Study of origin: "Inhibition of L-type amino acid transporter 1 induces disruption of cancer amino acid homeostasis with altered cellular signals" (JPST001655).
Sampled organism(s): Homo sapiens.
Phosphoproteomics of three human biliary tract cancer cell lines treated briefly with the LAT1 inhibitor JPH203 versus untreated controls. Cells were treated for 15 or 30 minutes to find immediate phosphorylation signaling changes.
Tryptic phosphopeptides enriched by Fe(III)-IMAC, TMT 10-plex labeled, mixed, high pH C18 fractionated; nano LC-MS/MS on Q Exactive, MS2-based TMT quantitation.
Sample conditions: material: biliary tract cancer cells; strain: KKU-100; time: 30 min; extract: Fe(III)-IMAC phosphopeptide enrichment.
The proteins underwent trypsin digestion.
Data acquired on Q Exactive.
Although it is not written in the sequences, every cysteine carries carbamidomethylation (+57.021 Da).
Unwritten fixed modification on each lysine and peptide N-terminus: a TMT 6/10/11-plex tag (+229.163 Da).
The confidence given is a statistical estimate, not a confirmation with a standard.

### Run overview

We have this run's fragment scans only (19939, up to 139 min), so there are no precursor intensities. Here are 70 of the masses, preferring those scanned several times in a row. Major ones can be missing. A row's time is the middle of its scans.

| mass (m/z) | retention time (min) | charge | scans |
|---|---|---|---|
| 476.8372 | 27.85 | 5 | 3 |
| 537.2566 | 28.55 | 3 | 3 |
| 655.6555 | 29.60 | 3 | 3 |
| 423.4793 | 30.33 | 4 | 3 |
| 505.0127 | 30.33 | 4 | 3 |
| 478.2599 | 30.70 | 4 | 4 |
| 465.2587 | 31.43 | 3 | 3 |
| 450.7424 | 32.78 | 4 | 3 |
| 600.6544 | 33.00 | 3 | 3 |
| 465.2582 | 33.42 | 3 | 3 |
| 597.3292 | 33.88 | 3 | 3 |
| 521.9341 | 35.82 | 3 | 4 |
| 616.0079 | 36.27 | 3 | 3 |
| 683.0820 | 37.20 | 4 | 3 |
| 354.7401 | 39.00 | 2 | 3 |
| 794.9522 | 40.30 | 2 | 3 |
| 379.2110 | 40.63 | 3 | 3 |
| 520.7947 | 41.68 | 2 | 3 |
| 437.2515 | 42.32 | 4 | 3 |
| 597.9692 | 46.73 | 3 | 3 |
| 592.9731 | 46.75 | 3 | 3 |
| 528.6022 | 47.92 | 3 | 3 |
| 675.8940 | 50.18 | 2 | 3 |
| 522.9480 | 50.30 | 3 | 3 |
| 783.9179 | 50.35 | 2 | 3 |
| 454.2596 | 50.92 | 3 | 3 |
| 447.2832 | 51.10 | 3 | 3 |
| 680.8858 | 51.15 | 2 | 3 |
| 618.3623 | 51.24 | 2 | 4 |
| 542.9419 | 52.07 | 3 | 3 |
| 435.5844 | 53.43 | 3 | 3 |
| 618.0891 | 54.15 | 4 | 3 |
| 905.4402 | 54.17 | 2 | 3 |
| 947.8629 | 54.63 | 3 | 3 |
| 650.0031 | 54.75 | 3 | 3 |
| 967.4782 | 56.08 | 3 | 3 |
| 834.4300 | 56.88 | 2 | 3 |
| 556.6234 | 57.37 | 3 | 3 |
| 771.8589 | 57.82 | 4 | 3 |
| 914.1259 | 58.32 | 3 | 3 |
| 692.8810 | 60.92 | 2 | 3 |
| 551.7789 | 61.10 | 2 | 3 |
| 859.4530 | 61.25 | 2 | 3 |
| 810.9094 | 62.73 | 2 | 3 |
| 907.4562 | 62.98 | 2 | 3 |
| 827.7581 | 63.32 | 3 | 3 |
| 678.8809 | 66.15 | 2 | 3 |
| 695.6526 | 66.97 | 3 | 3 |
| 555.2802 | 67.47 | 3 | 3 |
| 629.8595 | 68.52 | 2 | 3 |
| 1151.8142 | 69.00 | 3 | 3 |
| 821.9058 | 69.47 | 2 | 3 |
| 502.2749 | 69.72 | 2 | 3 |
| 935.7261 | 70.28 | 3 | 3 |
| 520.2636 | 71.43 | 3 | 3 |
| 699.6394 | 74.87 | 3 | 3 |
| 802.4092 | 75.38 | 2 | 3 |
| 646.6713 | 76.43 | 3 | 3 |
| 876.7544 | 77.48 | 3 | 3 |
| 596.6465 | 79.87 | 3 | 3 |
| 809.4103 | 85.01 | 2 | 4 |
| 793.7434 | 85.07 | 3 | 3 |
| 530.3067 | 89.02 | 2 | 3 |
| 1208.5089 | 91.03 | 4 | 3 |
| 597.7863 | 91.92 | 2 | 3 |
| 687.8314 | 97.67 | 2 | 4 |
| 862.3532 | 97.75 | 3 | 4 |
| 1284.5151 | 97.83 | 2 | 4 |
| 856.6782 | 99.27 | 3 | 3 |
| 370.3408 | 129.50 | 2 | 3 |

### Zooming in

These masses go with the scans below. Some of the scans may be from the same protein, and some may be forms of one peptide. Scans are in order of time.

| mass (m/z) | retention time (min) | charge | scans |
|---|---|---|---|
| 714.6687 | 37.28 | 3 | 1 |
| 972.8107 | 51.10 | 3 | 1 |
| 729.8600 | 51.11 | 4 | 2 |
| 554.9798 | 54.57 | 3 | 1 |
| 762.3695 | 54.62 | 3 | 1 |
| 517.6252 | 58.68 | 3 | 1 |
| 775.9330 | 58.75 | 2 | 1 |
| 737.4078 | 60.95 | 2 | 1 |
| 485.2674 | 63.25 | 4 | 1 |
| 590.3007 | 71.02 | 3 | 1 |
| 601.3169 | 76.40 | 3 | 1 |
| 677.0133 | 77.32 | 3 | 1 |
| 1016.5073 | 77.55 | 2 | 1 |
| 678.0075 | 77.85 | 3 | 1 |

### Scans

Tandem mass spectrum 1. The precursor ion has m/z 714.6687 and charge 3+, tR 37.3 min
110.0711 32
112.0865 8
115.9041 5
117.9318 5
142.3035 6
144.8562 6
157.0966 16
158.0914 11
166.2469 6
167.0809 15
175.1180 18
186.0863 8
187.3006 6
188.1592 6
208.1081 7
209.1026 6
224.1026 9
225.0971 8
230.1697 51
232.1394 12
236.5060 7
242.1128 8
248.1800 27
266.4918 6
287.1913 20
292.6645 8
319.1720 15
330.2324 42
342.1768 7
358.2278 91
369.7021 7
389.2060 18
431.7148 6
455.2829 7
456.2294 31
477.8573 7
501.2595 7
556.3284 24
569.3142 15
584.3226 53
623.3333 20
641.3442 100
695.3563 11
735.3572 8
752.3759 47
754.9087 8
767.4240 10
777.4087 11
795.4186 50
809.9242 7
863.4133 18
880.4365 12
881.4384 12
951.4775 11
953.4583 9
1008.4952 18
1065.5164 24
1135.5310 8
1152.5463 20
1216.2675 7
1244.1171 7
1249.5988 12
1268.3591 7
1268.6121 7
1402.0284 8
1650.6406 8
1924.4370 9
Interpreted peaks: 110.0711 Imm-H | 112.0865 Imm-R-NH3 | 158.0914 y(1)-NH3 | 175.1180 y(1) | 186.0863 int(QG) | 224.1026 int(GPS-H2O) | 225.0971 int(HS) | 230.1697 cleaved tag | 232.1394 y(2) | 242.1128 int(GPS) | 287.1913 b(1) | 319.1720 y(3) | 330.2324 a(2) | 358.2278 b(2) | 455.2829 b(3) | 456.2294 y(4) | 556.3284 a(4) | 569.3142 y(5) | 584.3226 b(4) | 623.3333 b(5)-H2O | 641.3442 b(5) | 695.3563 y(7)-H3PO4 | 752.3759 y(8)-H3PO4 | 767.4240 a(7) | 777.4087 b(7)-H2O | 795.4186 b(7) | 880.4365 y(9)-H3PO4 | 881.4384 y(9)-H3PO4 isotope | 951.4775 y(10)-H3PO4 | 1008.4952 y(11)-H3PO4 | 1065.5164 y(12)-H3PO4 | 1152.5463 y(13)-H3PO4 | 1249.5988 y(14)-H3PO4
Best hit: GAPEGPGPSGGAQGGS[Phospho]IHSGR
Confidence: secure

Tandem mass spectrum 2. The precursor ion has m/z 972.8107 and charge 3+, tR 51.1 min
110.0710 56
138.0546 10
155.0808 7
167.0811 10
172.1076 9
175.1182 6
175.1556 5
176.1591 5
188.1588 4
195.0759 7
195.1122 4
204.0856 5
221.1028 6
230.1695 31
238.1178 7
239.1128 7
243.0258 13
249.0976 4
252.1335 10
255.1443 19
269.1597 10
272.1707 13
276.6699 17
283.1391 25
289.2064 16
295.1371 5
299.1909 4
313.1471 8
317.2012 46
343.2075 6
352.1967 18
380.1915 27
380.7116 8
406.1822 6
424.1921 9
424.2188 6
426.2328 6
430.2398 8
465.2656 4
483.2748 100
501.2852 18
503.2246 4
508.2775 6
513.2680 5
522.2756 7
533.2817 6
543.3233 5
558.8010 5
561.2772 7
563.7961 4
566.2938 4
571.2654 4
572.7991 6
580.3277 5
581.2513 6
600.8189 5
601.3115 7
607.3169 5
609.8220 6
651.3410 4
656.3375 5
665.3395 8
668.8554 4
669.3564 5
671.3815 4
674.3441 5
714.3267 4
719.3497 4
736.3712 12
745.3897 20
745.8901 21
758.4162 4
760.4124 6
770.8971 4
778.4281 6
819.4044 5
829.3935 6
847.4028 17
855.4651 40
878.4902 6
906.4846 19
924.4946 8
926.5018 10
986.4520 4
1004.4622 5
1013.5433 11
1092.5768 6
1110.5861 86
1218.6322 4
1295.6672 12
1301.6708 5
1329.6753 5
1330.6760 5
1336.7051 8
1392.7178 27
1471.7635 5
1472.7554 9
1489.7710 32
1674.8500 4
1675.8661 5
Interpreted peaks: 110.0710 Imm-H | 155.0808 int(PG) | 172.1076 y(3)^2 | 175.1182 y(1) | 195.1122 int(PP) | 221.1028 int(HT-H2O) | 230.1695 cleaved tag | 239.1128 int(HT) | 252.1335 int(PPG) | 255.1443 y(2)-NH3 | 272.1707 y(2) | 283.1391 int(GQP) | 289.2064 a(1) | 295.1371 int(QPS-H2O) | 313.1471 int(QPS) | 317.2012 b(1) | 343.2075 y(3) | 380.1915 int(GQPP) | 424.1921 int(QHTG) | 424.2188 int(PPTQ) | 426.2328 int(PSQL) | 430.2398 y(4) | 483.2748 b(3)-H3PO4 | 513.2680 int(PSQLS) | 522.2756 b(8)-H3PO4^2 | 543.3233 y(5) | 561.2772 int(PPTQH) | 571.2654 b(8)^2 | 572.7991 b(9)-H3PO4^2 | 580.3277 b(4)-H3PO4 | 581.2513 b(3) | 601.3115 b(10)-H3PO4^2 | 665.3395 b(11)-H3PO4^2 | 671.3815 y(6) | 714.3267 b(11)^2 | 745.3897 y(15)^2 | 745.8901 y(15)^2 isotope | 758.4162 y(7) | 778.4281 b(6)-H3PO4 | 855.4651 y(8) | 906.4846 b(7)-H3PO4 | 926.5018 y(9) | 986.4520 b(7)-H2O | 1004.4622 b(7) | 1013.5433 y(10) | 1092.5768 y(11)-H2O | 1110.5861 y(11) | 1295.6672 y(13) | 1329.6753 b(11)-H3PO4 | 1330.6760 b(11)-H3PO4 isotope | 1392.7178 y(14) | 1471.7635 y(15)-H2O | 1472.7554 y(15)-NH3 | 1489.7710 y(15) | 1674.8500 y(17) | 1675.8661 y(17) isotope
Best hit: SPS[Phospho]PPTQHTGQPPGQPSAPSQLSAPR
Confidence: favoured
Competing matches: SPSPPT[Phospho]QHTGQPPGQPSAPSQLSAPR [outside chance]
The doubt is over which residue is modified.

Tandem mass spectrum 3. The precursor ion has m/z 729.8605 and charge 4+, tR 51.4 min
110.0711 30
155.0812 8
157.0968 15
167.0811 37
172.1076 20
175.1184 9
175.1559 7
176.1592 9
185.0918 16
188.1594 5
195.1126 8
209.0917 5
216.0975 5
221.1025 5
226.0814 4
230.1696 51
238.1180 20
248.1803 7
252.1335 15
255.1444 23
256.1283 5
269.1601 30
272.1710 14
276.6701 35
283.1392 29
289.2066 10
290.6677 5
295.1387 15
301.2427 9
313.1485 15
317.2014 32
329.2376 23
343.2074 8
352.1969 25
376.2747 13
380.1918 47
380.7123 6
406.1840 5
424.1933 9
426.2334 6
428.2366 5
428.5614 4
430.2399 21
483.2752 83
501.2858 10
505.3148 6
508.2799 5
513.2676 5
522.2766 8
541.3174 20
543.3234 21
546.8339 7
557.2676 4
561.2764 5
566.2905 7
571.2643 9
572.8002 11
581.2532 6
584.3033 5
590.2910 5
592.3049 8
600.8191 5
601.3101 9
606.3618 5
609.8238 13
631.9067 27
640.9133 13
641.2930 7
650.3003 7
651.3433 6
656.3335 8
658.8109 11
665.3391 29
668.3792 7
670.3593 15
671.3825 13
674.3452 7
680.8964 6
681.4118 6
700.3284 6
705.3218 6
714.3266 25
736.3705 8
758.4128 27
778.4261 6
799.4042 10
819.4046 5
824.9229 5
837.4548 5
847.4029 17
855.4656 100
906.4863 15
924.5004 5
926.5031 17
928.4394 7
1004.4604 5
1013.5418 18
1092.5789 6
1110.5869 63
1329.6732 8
Interpreted peaks: 110.0711 Imm-H | 155.0812 int(PG) | 157.0968 int(PS-CO) | 167.0811 int(PS-H2O) | 172.1076 y(3)^2 | 175.1184 y(1) | 185.0918 int(PS) | 195.1126 int(PP) | 216.0975 int(SQ) | 230.1696 cleaved tag | 238.1180 int(PSA-H2O) | 252.1335 int(PPG) | 255.1444 y(2)-NH3 | 256.1283 int(PSA) | 272.1710 y(2) | 283.1392 int(GQP) | 289.2066 a(1) | 295.1387 int(QPS-H2O) | 313.1485 int(QPS) | 317.2014 b(1) | 343.2074 y(3) | 380.1918 int(GQPP) | 424.1933 int(QHTG) | 426.2334 int(PSQL) | 428.2366 y(8)^2 | 430.2399 y(4) | 483.2752 b(3)-H3PO4 | 513.2676 int(PSQLS) | 522.2766 b(8)-H3PO4^2 | 543.3234 y(5) | 561.2764 int(PPTQH) | 571.2643 b(8)^2 | 572.8002 b(9)-H3PO4^2 | 581.2532 b(3) | 584.3033 int(PSQLSA) | 601.3101 b(10)-H3PO4^2 | 641.2930 b(10)-H2O^2 | 650.3003 b(10)^2 | 665.3391 b(11)-H3PO4^2 | 671.3825 y(6) | 705.3218 b(11)-H2O^2 | 714.3266 b(11)^2 | 758.4128 y(7) | 778.4261 b(6)-H3PO4 | 837.4548 y(8)-H2O | 855.4656 y(8) | 906.4863 b(7)-H3PO4 | 926.5031 y(9) | 1004.4604 b(7) | 1013.5418 y(10) | 1092.5789 y(11)-H2O | 1110.5869 y(11) | 1329.6732 b(11)-H3PO4
Best hit: SPS[Phospho]PPTQHTGQPPGQPSAPSQLSAPR
Confidence: probable

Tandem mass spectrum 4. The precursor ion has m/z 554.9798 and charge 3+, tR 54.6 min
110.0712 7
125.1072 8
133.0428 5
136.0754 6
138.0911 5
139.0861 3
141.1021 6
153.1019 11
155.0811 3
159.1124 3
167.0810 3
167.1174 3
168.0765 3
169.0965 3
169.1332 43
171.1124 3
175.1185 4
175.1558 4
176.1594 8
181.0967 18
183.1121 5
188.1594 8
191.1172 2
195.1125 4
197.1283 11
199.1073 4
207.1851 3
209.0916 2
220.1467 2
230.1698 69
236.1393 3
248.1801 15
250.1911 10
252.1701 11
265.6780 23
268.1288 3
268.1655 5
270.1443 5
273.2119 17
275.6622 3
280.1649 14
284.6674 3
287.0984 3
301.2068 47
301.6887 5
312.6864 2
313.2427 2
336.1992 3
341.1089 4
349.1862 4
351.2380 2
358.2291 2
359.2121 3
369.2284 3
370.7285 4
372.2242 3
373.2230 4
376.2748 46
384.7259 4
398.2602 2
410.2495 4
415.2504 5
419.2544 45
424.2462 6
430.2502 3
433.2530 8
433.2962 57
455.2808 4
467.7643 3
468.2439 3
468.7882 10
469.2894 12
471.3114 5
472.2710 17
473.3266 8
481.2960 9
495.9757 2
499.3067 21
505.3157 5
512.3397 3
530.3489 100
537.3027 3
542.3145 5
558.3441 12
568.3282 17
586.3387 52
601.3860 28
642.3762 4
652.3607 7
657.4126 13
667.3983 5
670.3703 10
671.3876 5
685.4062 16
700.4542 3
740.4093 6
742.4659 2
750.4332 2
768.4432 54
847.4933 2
Interpreted peaks: 141.1021 int(AP-CO) | 155.0811 int(PG) | 169.0965 int(AP) | 169.1332 int(PV-CO) | 171.1124 int(VA) | 181.0967 int(PT-H2O) | 197.1283 int(PV) | 199.1073 int(PT) | 230.1698 cleaved tag | 265.6780 y(3)^2 | 268.1655 int(PVA) | 273.2119 a(1) | 301.2068 b(1) | 376.2748 y(1) | 398.2602 b(2) | 433.2962 y(2) | 471.3114 a(3) | 481.2960 b(3)-H2O | 499.3067 b(3) | 512.3397 y(3)-H2O | 530.3489 y(3) | 558.3441 a(4) | 568.3282 b(4)-H2O | 586.3387 b(4) | 601.3860 y(4) | 657.4126 a(5) | 667.3983 b(5)-H2O | 685.4062 b(5) | 700.4542 y(5) | 768.4432 b(6)-H3PO4
Best hit: APTSVT[Phospho]PVAPGK
Confidence: secure

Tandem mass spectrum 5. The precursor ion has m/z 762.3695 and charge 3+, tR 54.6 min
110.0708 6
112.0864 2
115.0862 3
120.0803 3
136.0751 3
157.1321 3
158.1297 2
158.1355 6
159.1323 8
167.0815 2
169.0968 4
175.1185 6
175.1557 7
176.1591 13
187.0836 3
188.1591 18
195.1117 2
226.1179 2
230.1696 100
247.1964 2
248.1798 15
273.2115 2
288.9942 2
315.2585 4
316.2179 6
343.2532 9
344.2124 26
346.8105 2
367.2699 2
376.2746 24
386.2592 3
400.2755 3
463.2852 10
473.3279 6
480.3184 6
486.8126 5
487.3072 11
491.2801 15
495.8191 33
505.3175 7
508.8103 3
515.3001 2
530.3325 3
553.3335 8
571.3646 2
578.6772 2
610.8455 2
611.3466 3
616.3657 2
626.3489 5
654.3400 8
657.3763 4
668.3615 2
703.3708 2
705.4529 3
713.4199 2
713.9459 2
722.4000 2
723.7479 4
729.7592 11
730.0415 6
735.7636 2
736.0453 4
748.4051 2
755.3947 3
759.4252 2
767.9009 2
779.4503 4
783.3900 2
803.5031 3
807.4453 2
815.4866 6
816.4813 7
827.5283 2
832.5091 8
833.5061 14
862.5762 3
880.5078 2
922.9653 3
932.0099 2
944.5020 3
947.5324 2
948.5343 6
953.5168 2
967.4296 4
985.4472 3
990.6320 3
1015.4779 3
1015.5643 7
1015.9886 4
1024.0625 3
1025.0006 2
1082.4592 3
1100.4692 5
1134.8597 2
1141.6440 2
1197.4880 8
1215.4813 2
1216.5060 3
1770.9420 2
Interpreted peaks: 120.0803 Imm-F | 136.0751 Imm-Y | 230.1696 cleaved tag | 316.2179 a(1) | 344.2124 b(1) | 376.2746 y(1) | 463.2852 a(2) | 486.8126 y(4)-H2O^2 | 487.3072 y(2)-H2O | 491.2801 b(2) | 495.8191 y(4)^2 | 505.3175 y(2) | 553.3335 y(5)^2 | 610.8455 y(6)^2 | 611.3466 y(6)^2 isotope | 626.3489 a(3) | 654.3400 b(3) | 668.3615 y(7)^2 | 755.3947 a(4) | 783.3900 b(4) | 862.5762 y(3) | 967.4296 b(6)-H3PO4 | 990.6320 y(4) | 1082.4592 b(7)-H3PO4 | 1197.4880 b(8)-H3PO4
Best hit: NFYES[Phospho]DDDQKEK
Confidence: secure

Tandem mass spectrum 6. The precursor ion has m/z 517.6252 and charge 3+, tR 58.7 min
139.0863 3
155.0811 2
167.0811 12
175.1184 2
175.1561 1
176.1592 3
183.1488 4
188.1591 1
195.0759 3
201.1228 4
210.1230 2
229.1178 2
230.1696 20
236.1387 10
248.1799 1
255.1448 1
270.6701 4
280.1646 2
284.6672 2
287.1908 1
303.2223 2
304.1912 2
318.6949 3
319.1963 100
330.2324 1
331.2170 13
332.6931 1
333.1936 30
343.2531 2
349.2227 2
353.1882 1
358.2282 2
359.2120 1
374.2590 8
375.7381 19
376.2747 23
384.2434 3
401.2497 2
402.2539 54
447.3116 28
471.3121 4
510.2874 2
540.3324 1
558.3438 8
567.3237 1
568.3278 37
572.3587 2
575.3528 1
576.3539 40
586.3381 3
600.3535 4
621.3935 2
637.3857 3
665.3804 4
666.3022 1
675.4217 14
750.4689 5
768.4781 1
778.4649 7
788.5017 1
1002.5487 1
Interpreted peaks: 201.1228 int(VE-CO) | 229.1178 int(VE) | 230.1696 cleaved tag | 280.1646 y(3)-NH3^2 | 303.2223 a(1) | 331.2170 b(1) | 374.2590 a(2) | 376.2747 y(1) | 384.2434 b(2)-H2O | 402.2539 b(2) | 447.3116 y(2) | 471.3121 a(3) | 510.2874 int(PLVEA) | 558.3438 y(3)-H2O | 568.3278 b(4)-H3PO4 | 576.3539 y(3) | 665.3804 b(5)-H3PO4 | 666.3022 b(4) | 675.4217 y(4) | 778.4649 b(6)-H3PO4 | 788.5017 y(5)
Best hit: TAPS[Phospho]PLVEAK
Confidence: secure

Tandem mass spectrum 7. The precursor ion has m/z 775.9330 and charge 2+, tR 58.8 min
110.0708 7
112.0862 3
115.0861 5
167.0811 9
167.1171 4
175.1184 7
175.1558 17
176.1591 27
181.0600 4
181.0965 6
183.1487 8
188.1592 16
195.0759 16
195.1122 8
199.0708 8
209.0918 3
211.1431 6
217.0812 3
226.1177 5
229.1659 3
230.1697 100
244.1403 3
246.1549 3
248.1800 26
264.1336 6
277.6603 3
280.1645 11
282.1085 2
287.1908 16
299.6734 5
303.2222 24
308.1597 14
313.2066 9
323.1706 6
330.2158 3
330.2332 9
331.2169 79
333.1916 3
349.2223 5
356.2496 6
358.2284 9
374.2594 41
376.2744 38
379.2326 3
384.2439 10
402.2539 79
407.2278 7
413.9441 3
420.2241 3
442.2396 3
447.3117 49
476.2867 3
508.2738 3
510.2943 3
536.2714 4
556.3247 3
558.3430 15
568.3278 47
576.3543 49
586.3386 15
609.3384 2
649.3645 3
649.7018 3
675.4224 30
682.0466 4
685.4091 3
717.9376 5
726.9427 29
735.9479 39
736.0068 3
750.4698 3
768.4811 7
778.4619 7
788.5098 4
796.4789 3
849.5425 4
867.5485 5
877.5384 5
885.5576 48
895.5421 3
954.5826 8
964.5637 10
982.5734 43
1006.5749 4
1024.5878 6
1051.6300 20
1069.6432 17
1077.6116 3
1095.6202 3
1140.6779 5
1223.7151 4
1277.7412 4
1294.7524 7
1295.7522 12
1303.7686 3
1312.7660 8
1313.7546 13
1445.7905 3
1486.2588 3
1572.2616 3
Same neutral mass as scan 6, in a different charge state and at about the same time. Shared peaks include that scan's b(1), b(2), y(1), y(2), y(3), y(4) and y(5).
Interpreted peaks: 183.1487 int(PL-CO) | 211.1431 int(PL) | 230.1697 cleaved tag | 303.2222 a(1) | 331.2169 b(1) | 374.2594 a(2) | 376.2744 y(1) | 384.2439 b(2)-H2O | 402.2539 b(2) | 447.3117 y(2) | 510.2943 int(PLVEA) | 558.3430 y(3)-H2O | 568.3278 b(4)-H3PO4 | 576.3543 y(3) | 675.4224 y(4) | 726.9427 parent-H3PO4^2 | 778.4619 b(6)-H3PO4 | 788.5098 y(5) | 867.5485 y(6)-H2O | 877.5384 b(7)-H3PO4 | 885.5576 y(6) | 954.5826 y(7)-H3PO4 | 1006.5749 b(8)-H3PO4 | 1051.6300 y(8)-H3PO4 | 1077.6116 b(9)-H3PO4
Best hit: TAPS[Phospho]PLVEAK
Confidence: secure

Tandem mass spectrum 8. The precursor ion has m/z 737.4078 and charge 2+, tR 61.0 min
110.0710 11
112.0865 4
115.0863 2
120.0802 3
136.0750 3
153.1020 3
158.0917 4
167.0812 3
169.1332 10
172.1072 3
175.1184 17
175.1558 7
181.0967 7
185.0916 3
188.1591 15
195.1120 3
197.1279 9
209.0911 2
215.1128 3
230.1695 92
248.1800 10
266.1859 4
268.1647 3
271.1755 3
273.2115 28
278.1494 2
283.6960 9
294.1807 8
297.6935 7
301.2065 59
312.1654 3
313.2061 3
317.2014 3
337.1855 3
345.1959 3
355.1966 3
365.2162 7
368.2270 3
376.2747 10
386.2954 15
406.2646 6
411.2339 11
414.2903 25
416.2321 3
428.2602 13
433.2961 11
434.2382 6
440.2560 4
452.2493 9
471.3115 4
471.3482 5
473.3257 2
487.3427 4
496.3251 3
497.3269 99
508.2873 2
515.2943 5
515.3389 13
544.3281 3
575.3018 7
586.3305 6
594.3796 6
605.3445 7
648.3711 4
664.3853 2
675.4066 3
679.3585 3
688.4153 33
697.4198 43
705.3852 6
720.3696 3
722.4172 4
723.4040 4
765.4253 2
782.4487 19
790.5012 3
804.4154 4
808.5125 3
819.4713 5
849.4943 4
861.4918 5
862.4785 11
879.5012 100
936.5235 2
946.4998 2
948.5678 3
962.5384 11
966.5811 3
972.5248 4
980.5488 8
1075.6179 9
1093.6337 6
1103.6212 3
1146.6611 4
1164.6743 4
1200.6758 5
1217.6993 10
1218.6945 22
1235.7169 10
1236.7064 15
Interpreted peaks: 110.0710 Imm-H | 112.0865 Imm-R-NH3 | 136.0750 Imm-Y | 158.0917 y(1)-NH3 | 175.1184 y(1) | 230.1695 cleaved tag | 434.2382 y(3)-NH3 | 440.2560 b(6)^2 | 586.3305 b(4) | 705.3852 b(5)-H2O | 723.4040 b(5) | 861.4918 b(6)-H2O | 862.4785 b(6)-NH3 | 879.5012 b(6) | 936.5235 b(7)
Best hit: GGELHRGSLYR
Confidence: outside chance

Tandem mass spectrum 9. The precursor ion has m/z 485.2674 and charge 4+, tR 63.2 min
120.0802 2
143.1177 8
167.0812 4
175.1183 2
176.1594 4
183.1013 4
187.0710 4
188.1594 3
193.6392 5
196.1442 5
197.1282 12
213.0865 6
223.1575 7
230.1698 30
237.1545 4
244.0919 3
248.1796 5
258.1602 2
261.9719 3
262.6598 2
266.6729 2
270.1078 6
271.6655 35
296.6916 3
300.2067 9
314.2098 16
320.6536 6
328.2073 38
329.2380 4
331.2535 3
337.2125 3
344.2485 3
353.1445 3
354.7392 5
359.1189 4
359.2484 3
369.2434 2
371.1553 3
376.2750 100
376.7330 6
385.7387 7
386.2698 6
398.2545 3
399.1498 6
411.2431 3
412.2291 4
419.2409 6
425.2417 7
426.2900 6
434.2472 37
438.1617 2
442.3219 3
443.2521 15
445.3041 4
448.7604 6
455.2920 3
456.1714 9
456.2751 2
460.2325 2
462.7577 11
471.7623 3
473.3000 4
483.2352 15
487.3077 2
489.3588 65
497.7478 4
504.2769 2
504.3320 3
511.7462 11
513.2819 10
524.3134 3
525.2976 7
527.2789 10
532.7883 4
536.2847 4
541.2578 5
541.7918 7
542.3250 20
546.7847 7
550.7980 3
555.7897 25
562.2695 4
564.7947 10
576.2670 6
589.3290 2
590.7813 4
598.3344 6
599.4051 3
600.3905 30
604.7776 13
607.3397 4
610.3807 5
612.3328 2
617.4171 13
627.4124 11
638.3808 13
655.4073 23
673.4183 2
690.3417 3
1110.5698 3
Interpreted peaks: 187.0710 int(GE) | 193.6392 b(1)^2 | 213.0865 int(PN[Deamidated]) | 230.1698 cleaved tag | 237.1545 b(2)^2 | 244.0919 int(GEG) | 270.1078 int(PN[Deamidated]G) | 271.6655 b(3)-H3PO4^2 | 320.6536 b(3)^2 | 328.2073 b(4)-H3PO4^2 | 359.1189 int(N[Deamidated]GEG) | 359.2484 y(1)-NH3 | 376.2750 y(1) | 376.7330 b(5)-H3PO4^2 | 386.2698 b(1) | 399.1498 int(PN[Deamidated]GE) | 434.2472 b(6)-H3PO4^2 | 445.3041 a(2) | 455.2920 b(2)-H2O | 456.1714 int(PN[Deamidated]GEG) | 456.2751 b(2)-NH3 | 462.7577 b(7)-H3PO4^2 | 473.3000 b(2) | 483.2352 b(6)^2 | 489.3588 y(2) | 511.7462 b(7)^2 | 527.2789 b(8)-H3PO4^2 | 542.3250 b(3)-H3PO4 | 555.7897 b(9)-H3PO4^2 | 576.2670 b(8)^2 | 599.4051 y(3)-H2O | 600.3905 y(3)-NH3 | 604.7776 b(9)^2 | 612.3328 b(10)-H3PO4^2 | 617.4171 y(3) | 655.4073 b(4)-H3PO4 | 1110.5698 b(9)-H3PO4
Best hit: RSS[Phospho]LPN[Deamidated]GEGLQLK
Confidence: probable

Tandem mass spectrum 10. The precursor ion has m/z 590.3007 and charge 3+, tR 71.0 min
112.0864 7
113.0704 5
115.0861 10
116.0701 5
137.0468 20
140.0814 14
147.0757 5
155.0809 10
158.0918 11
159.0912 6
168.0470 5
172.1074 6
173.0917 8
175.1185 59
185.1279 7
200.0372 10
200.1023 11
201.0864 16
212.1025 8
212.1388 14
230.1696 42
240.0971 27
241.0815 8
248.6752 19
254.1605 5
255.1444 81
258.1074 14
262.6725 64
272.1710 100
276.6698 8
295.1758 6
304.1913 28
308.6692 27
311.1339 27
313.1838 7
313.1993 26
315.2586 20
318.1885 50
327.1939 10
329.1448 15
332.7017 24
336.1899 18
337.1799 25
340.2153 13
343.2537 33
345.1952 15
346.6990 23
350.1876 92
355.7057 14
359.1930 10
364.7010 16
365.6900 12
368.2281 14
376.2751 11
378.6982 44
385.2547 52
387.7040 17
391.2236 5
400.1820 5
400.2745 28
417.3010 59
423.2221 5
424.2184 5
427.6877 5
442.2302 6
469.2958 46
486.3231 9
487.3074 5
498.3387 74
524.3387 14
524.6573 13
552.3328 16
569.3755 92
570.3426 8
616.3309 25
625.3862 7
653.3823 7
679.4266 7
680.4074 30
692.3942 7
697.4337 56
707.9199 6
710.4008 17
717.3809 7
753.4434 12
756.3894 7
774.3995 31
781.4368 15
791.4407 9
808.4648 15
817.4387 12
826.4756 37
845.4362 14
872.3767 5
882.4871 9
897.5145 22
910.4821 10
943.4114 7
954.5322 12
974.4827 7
Interpreted peaks: 112.0864 Imm-R-NH3 | 158.0918 y(1)-NH3 | 172.1074 int(QA-CO) | 173.0917 int(AE-CO) | 175.1185 y(1) | 185.1279 int(AL) | 200.1023 int(QA) | 201.0864 int(AE) | 230.1696 cleaved tag | 240.0971 int(EQ-H2O) | 254.1605 y(2)-H2O | 255.1444 y(2)-NH3 | 258.1074 int(EQ) | 272.1710 y(2) | 311.1339 int(AEQ-H2O) | 313.1838 int(QAL) | 315.2586 a(1) | 329.1448 int(AEQ) | 343.2537 b(1) | 368.2281 y(3)-NH3 | 385.2547 y(3) | 400.1820 int(AEQA) | 400.2745 b(2) | 442.2302 int(EQAL) | 469.2958 b(3)-H3PO4 | 498.3387 y(4) | 569.3755 y(5) | 616.3309 b(4)-H3PO4 | 680.4074 y(6)-NH3 | 697.4337 y(6) | 717.3809 b(5)-H3PO4 | 774.3995 b(6)-H3PO4 | 808.4648 y(7)-H2O | 826.4756 y(7) | 845.4362 b(7)-H3PO4 | 872.3767 b(6) | 897.5145 y(8) | 943.4114 b(7) | 954.5322 y(9) | 974.4827 b(8)-H3PO4
Best hit: IGS[Phospho]M[Oxidation]TGAEQALLPR
Confidence: favoured
Competing matches: IGSM[Oxidation]T[Phospho]GAEQALLPR [outside chance]
The doubt is over which residue is modified.

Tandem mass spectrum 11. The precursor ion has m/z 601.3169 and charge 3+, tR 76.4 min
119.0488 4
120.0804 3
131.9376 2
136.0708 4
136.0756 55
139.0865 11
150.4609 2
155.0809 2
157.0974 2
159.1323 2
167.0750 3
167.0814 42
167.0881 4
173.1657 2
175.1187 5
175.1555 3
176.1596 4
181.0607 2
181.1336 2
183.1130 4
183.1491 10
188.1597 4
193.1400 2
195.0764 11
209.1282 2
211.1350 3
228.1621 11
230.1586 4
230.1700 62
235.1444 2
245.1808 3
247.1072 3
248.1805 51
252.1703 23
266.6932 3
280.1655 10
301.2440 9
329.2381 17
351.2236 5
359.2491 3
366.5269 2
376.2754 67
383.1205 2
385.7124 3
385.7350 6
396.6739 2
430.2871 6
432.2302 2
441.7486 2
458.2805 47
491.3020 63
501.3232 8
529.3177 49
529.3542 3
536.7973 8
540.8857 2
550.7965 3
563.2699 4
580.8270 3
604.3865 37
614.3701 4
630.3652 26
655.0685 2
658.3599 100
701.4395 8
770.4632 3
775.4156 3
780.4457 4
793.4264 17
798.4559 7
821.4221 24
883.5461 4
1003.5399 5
Interpreted peaks: 136.0756 Imm-Y | 230.1700 cleaved tag | 301.2440 a(1) | 329.2381 b(1) | 351.2236 y(4)^2 | 359.2491 y(1)-NH3 | 376.2754 y(1) | 385.7350 y(5)-H3PO4^2 | 430.2871 a(2) | 458.2805 b(2) | 491.3020 y(2) | 501.3232 a(3) | 529.3177 b(3) | 604.3865 y(3) | 630.3652 a(4) | 658.3599 b(4) | 701.4395 y(4) | 770.4632 y(5)-H3PO4 | 793.4264 a(5) | 821.4221 b(5) | 883.5461 y(6)-H3PO4
Best hit: VEAEYLS[Phospho]PLDK
Confidence: secure

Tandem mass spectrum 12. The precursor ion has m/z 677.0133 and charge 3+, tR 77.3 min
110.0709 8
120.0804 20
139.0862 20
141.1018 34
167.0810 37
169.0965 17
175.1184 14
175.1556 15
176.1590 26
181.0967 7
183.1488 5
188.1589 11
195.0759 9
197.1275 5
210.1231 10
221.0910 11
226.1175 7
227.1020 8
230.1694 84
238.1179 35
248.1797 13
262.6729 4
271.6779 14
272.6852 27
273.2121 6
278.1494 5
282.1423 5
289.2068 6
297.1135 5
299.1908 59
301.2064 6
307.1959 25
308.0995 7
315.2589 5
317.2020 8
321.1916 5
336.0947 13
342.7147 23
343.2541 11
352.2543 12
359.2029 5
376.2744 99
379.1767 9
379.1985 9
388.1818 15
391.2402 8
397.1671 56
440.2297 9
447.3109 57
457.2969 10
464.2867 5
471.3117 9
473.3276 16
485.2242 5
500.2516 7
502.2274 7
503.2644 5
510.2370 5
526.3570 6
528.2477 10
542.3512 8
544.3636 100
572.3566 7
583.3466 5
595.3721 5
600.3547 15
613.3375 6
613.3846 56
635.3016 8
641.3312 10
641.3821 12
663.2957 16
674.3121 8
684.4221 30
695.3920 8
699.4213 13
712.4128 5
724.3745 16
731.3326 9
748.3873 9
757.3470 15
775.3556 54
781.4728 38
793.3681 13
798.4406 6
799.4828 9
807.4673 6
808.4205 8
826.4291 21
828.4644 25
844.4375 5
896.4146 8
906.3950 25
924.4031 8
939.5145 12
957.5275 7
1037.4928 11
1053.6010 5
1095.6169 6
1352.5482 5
Interpreted peaks: 141.1018 int(PA-CO) | 169.0965 int(PA) | 230.1694 cleaved tag | 272.6852 y(3)^2 | 307.1959 y(4)-H3PO4^2 | 336.0947 int(PAS[Phospho]) | 342.7147 y(5)-H3PO4^2 | 376.2744 y(1) | 391.2402 y(6)-H3PO4^2 | 397.1671 b(1) | 440.2297 y(6)^2 | 447.3109 y(2) | 526.3570 y(3)-H2O | 528.2477 int(PPTTM) | 544.3636 y(3) | 613.3846 y(4)-H3PO4 | 641.3312 int(PPTTML) | 674.3121 b(4)-H2O | 684.4221 y(5)-H3PO4 | 695.3920 b(5)-H3PO4 | 775.3556 b(5)-H2O | 781.4728 y(6)-H3PO4 | 793.3681 b(5) | 808.4205 y(13)-NH3^2 | 826.4291 b(6)-H3PO4 | 896.4146 a(6) | 906.3950 b(6)-H2O | 924.4031 b(6) | 939.5145 b(7)-H3PO4 | 1037.4928 b(7)
Best hit: S[Phospho]PPTTMLLPAS[Phospho]PAK
Confidence: probable

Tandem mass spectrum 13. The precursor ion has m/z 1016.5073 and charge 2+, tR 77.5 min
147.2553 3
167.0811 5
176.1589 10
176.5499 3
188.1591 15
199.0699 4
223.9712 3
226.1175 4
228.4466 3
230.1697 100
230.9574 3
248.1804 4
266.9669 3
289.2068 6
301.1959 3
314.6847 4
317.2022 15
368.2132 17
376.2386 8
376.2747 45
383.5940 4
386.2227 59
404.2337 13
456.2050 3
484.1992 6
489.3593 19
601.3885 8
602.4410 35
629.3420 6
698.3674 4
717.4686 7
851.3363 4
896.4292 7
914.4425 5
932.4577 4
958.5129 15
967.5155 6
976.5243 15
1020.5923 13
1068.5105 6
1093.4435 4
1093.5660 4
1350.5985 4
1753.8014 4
Interpreted peaks: 226.1175 int(PQ) | 230.1697 cleaved tag | 289.2068 a(1) | 317.2022 b(1) | 376.2386 a(2) | 376.2747 y(1) | 386.2227 b(2)-H2O | 404.2337 b(2) | 489.3593 y(2) | 602.4410 y(3) | 629.3420 b(4) | 698.3674 b(5)-H3PO4 | 717.4686 y(4) | 914.4425 b(7)-H3PO4 | 967.5155 parent-H3PO4^2 | 1020.5923 y(7)
Best hit: SSPQS[Phospho]TDTAMDLLK
Confidence: favoured
Competing matches: SSPQST[Phospho]DTAMDLLK [outside chance]
The doubt is over which residue is modified.

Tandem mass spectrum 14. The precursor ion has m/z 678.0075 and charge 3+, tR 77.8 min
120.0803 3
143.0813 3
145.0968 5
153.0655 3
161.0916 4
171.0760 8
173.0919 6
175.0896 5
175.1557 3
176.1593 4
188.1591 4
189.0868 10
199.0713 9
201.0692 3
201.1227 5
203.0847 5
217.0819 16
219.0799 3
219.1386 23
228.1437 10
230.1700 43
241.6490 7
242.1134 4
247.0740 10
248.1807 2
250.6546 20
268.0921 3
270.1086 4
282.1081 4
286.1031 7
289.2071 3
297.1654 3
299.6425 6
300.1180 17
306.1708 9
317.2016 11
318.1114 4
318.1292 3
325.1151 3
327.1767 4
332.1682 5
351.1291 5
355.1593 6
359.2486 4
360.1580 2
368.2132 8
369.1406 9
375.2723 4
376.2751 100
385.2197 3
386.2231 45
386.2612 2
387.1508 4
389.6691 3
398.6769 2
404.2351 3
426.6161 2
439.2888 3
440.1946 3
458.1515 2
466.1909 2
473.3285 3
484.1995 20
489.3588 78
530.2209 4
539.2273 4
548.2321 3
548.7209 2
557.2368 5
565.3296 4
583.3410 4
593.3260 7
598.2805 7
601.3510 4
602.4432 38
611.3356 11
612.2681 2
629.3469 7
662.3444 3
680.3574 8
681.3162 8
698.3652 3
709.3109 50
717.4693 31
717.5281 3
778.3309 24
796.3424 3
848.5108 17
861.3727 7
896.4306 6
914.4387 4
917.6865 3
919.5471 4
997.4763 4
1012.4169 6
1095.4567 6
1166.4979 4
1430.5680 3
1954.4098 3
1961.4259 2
Interpreted peaks: 145.0968 int(TA-CO) | 161.0916 int(ST-CO) | 171.0760 int(ST-H2O) | 173.0919 int(TA) | 175.0896 int(AM-CO) | 189.0868 int(ST) | 199.0713 int(TD-H2O) | 203.0847 int(AM) | 217.0819 int(TD) | 219.0799 int(MD-CO) | 230.1700 cleaved tag | 247.0740 int(MD) | 289.2071 a(1) | 300.1180 int(TDT-H2O) | 317.2016 b(1) | 318.1114 int(AMD) | 318.1292 int(TDT) | 359.2486 y(1)-NH3 | 360.1580 int(MDL) | 376.2751 y(1) | 386.2231 b(2)-H3PO4 | 466.1909 b(2)-H2O | 484.1995 b(2) | 489.3588 y(2) | 602.4432 y(3) | 611.3356 b(4)-H3PO4 | 681.3162 a(4) | 698.3652 b(5)-H3PO4 | 709.3109 b(4) | 717.4693 y(4) | 778.3309 b(5)-H2O | 796.3424 b(5) | 848.5108 y(5) | 914.4387 b(7)-H3PO4 | 919.5471 y(6) | 1012.4169 b(7) | 1095.4567 b(8)-H2O | 1166.4979 b(9)-H2O | 1430.5680 b(11)
Best hit: SS[Phospho]PQSTDTAMDLLK
Confidence: secure

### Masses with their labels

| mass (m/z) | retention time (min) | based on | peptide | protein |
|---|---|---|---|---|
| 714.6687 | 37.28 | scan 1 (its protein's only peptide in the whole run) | GAPEGPGPSGGAQGGS[Phospho]IHSGR | SRXN1 (rests on one peptide) |
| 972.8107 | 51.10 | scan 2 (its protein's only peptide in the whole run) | SPS[Phospho]PPTQHTGQPPGQPSAPSQLSAPR (site uncertain) | ARHGAP17 (rests on one peptide) |
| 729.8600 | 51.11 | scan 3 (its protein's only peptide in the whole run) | SPS[Phospho]PPTQHTGQPPGQPSAPSQLSAPR | ARHGAP17 (rests on one peptide) |
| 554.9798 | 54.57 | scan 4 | APTSVT[Phospho]PVAPGK | DCP1B |
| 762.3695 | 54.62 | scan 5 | NFYES[Phospho]DDDQKEK | AP3B1 |
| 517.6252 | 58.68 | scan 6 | TAPS[Phospho]PLVEAK | DENND1A |
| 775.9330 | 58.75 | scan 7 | TAPS[Phospho]PLVEAK | DENND1A |
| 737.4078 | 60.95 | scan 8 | GGELHRGSLYR (only a guess) | ARHGAP33, if the peptide is right |
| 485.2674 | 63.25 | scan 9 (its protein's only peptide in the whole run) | RSS[Phospho]LPN[Deamidated]GEGLQLK | PPM1H (rests on one peptide) |
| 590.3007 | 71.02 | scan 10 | IGS[Phospho]M[Oxidation]TGAEQALLPR (site uncertain) | SLC4A2 |
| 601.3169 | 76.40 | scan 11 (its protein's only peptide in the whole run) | VEAEYLS[Phospho]PLDK | ZNF217 (rests on one peptide) |
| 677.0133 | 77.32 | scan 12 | S[Phospho]PPTTMLLPAS[Phospho]PAK | HMGXB4 |
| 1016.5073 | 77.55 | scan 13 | SSPQS[Phospho]TDTAMDLLK (site uncertain) | HMGXB4 |
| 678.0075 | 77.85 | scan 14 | SS[Phospho]PQSTDTAMDLLK | HMGXB4 |

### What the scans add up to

- Scans 12, 13 and 14: 2 peptides of HMG domain-containing protein 4 (HMGXB4, Q9UGU5). These scans cover residues 101-114 and 502-515 of its 601 residues.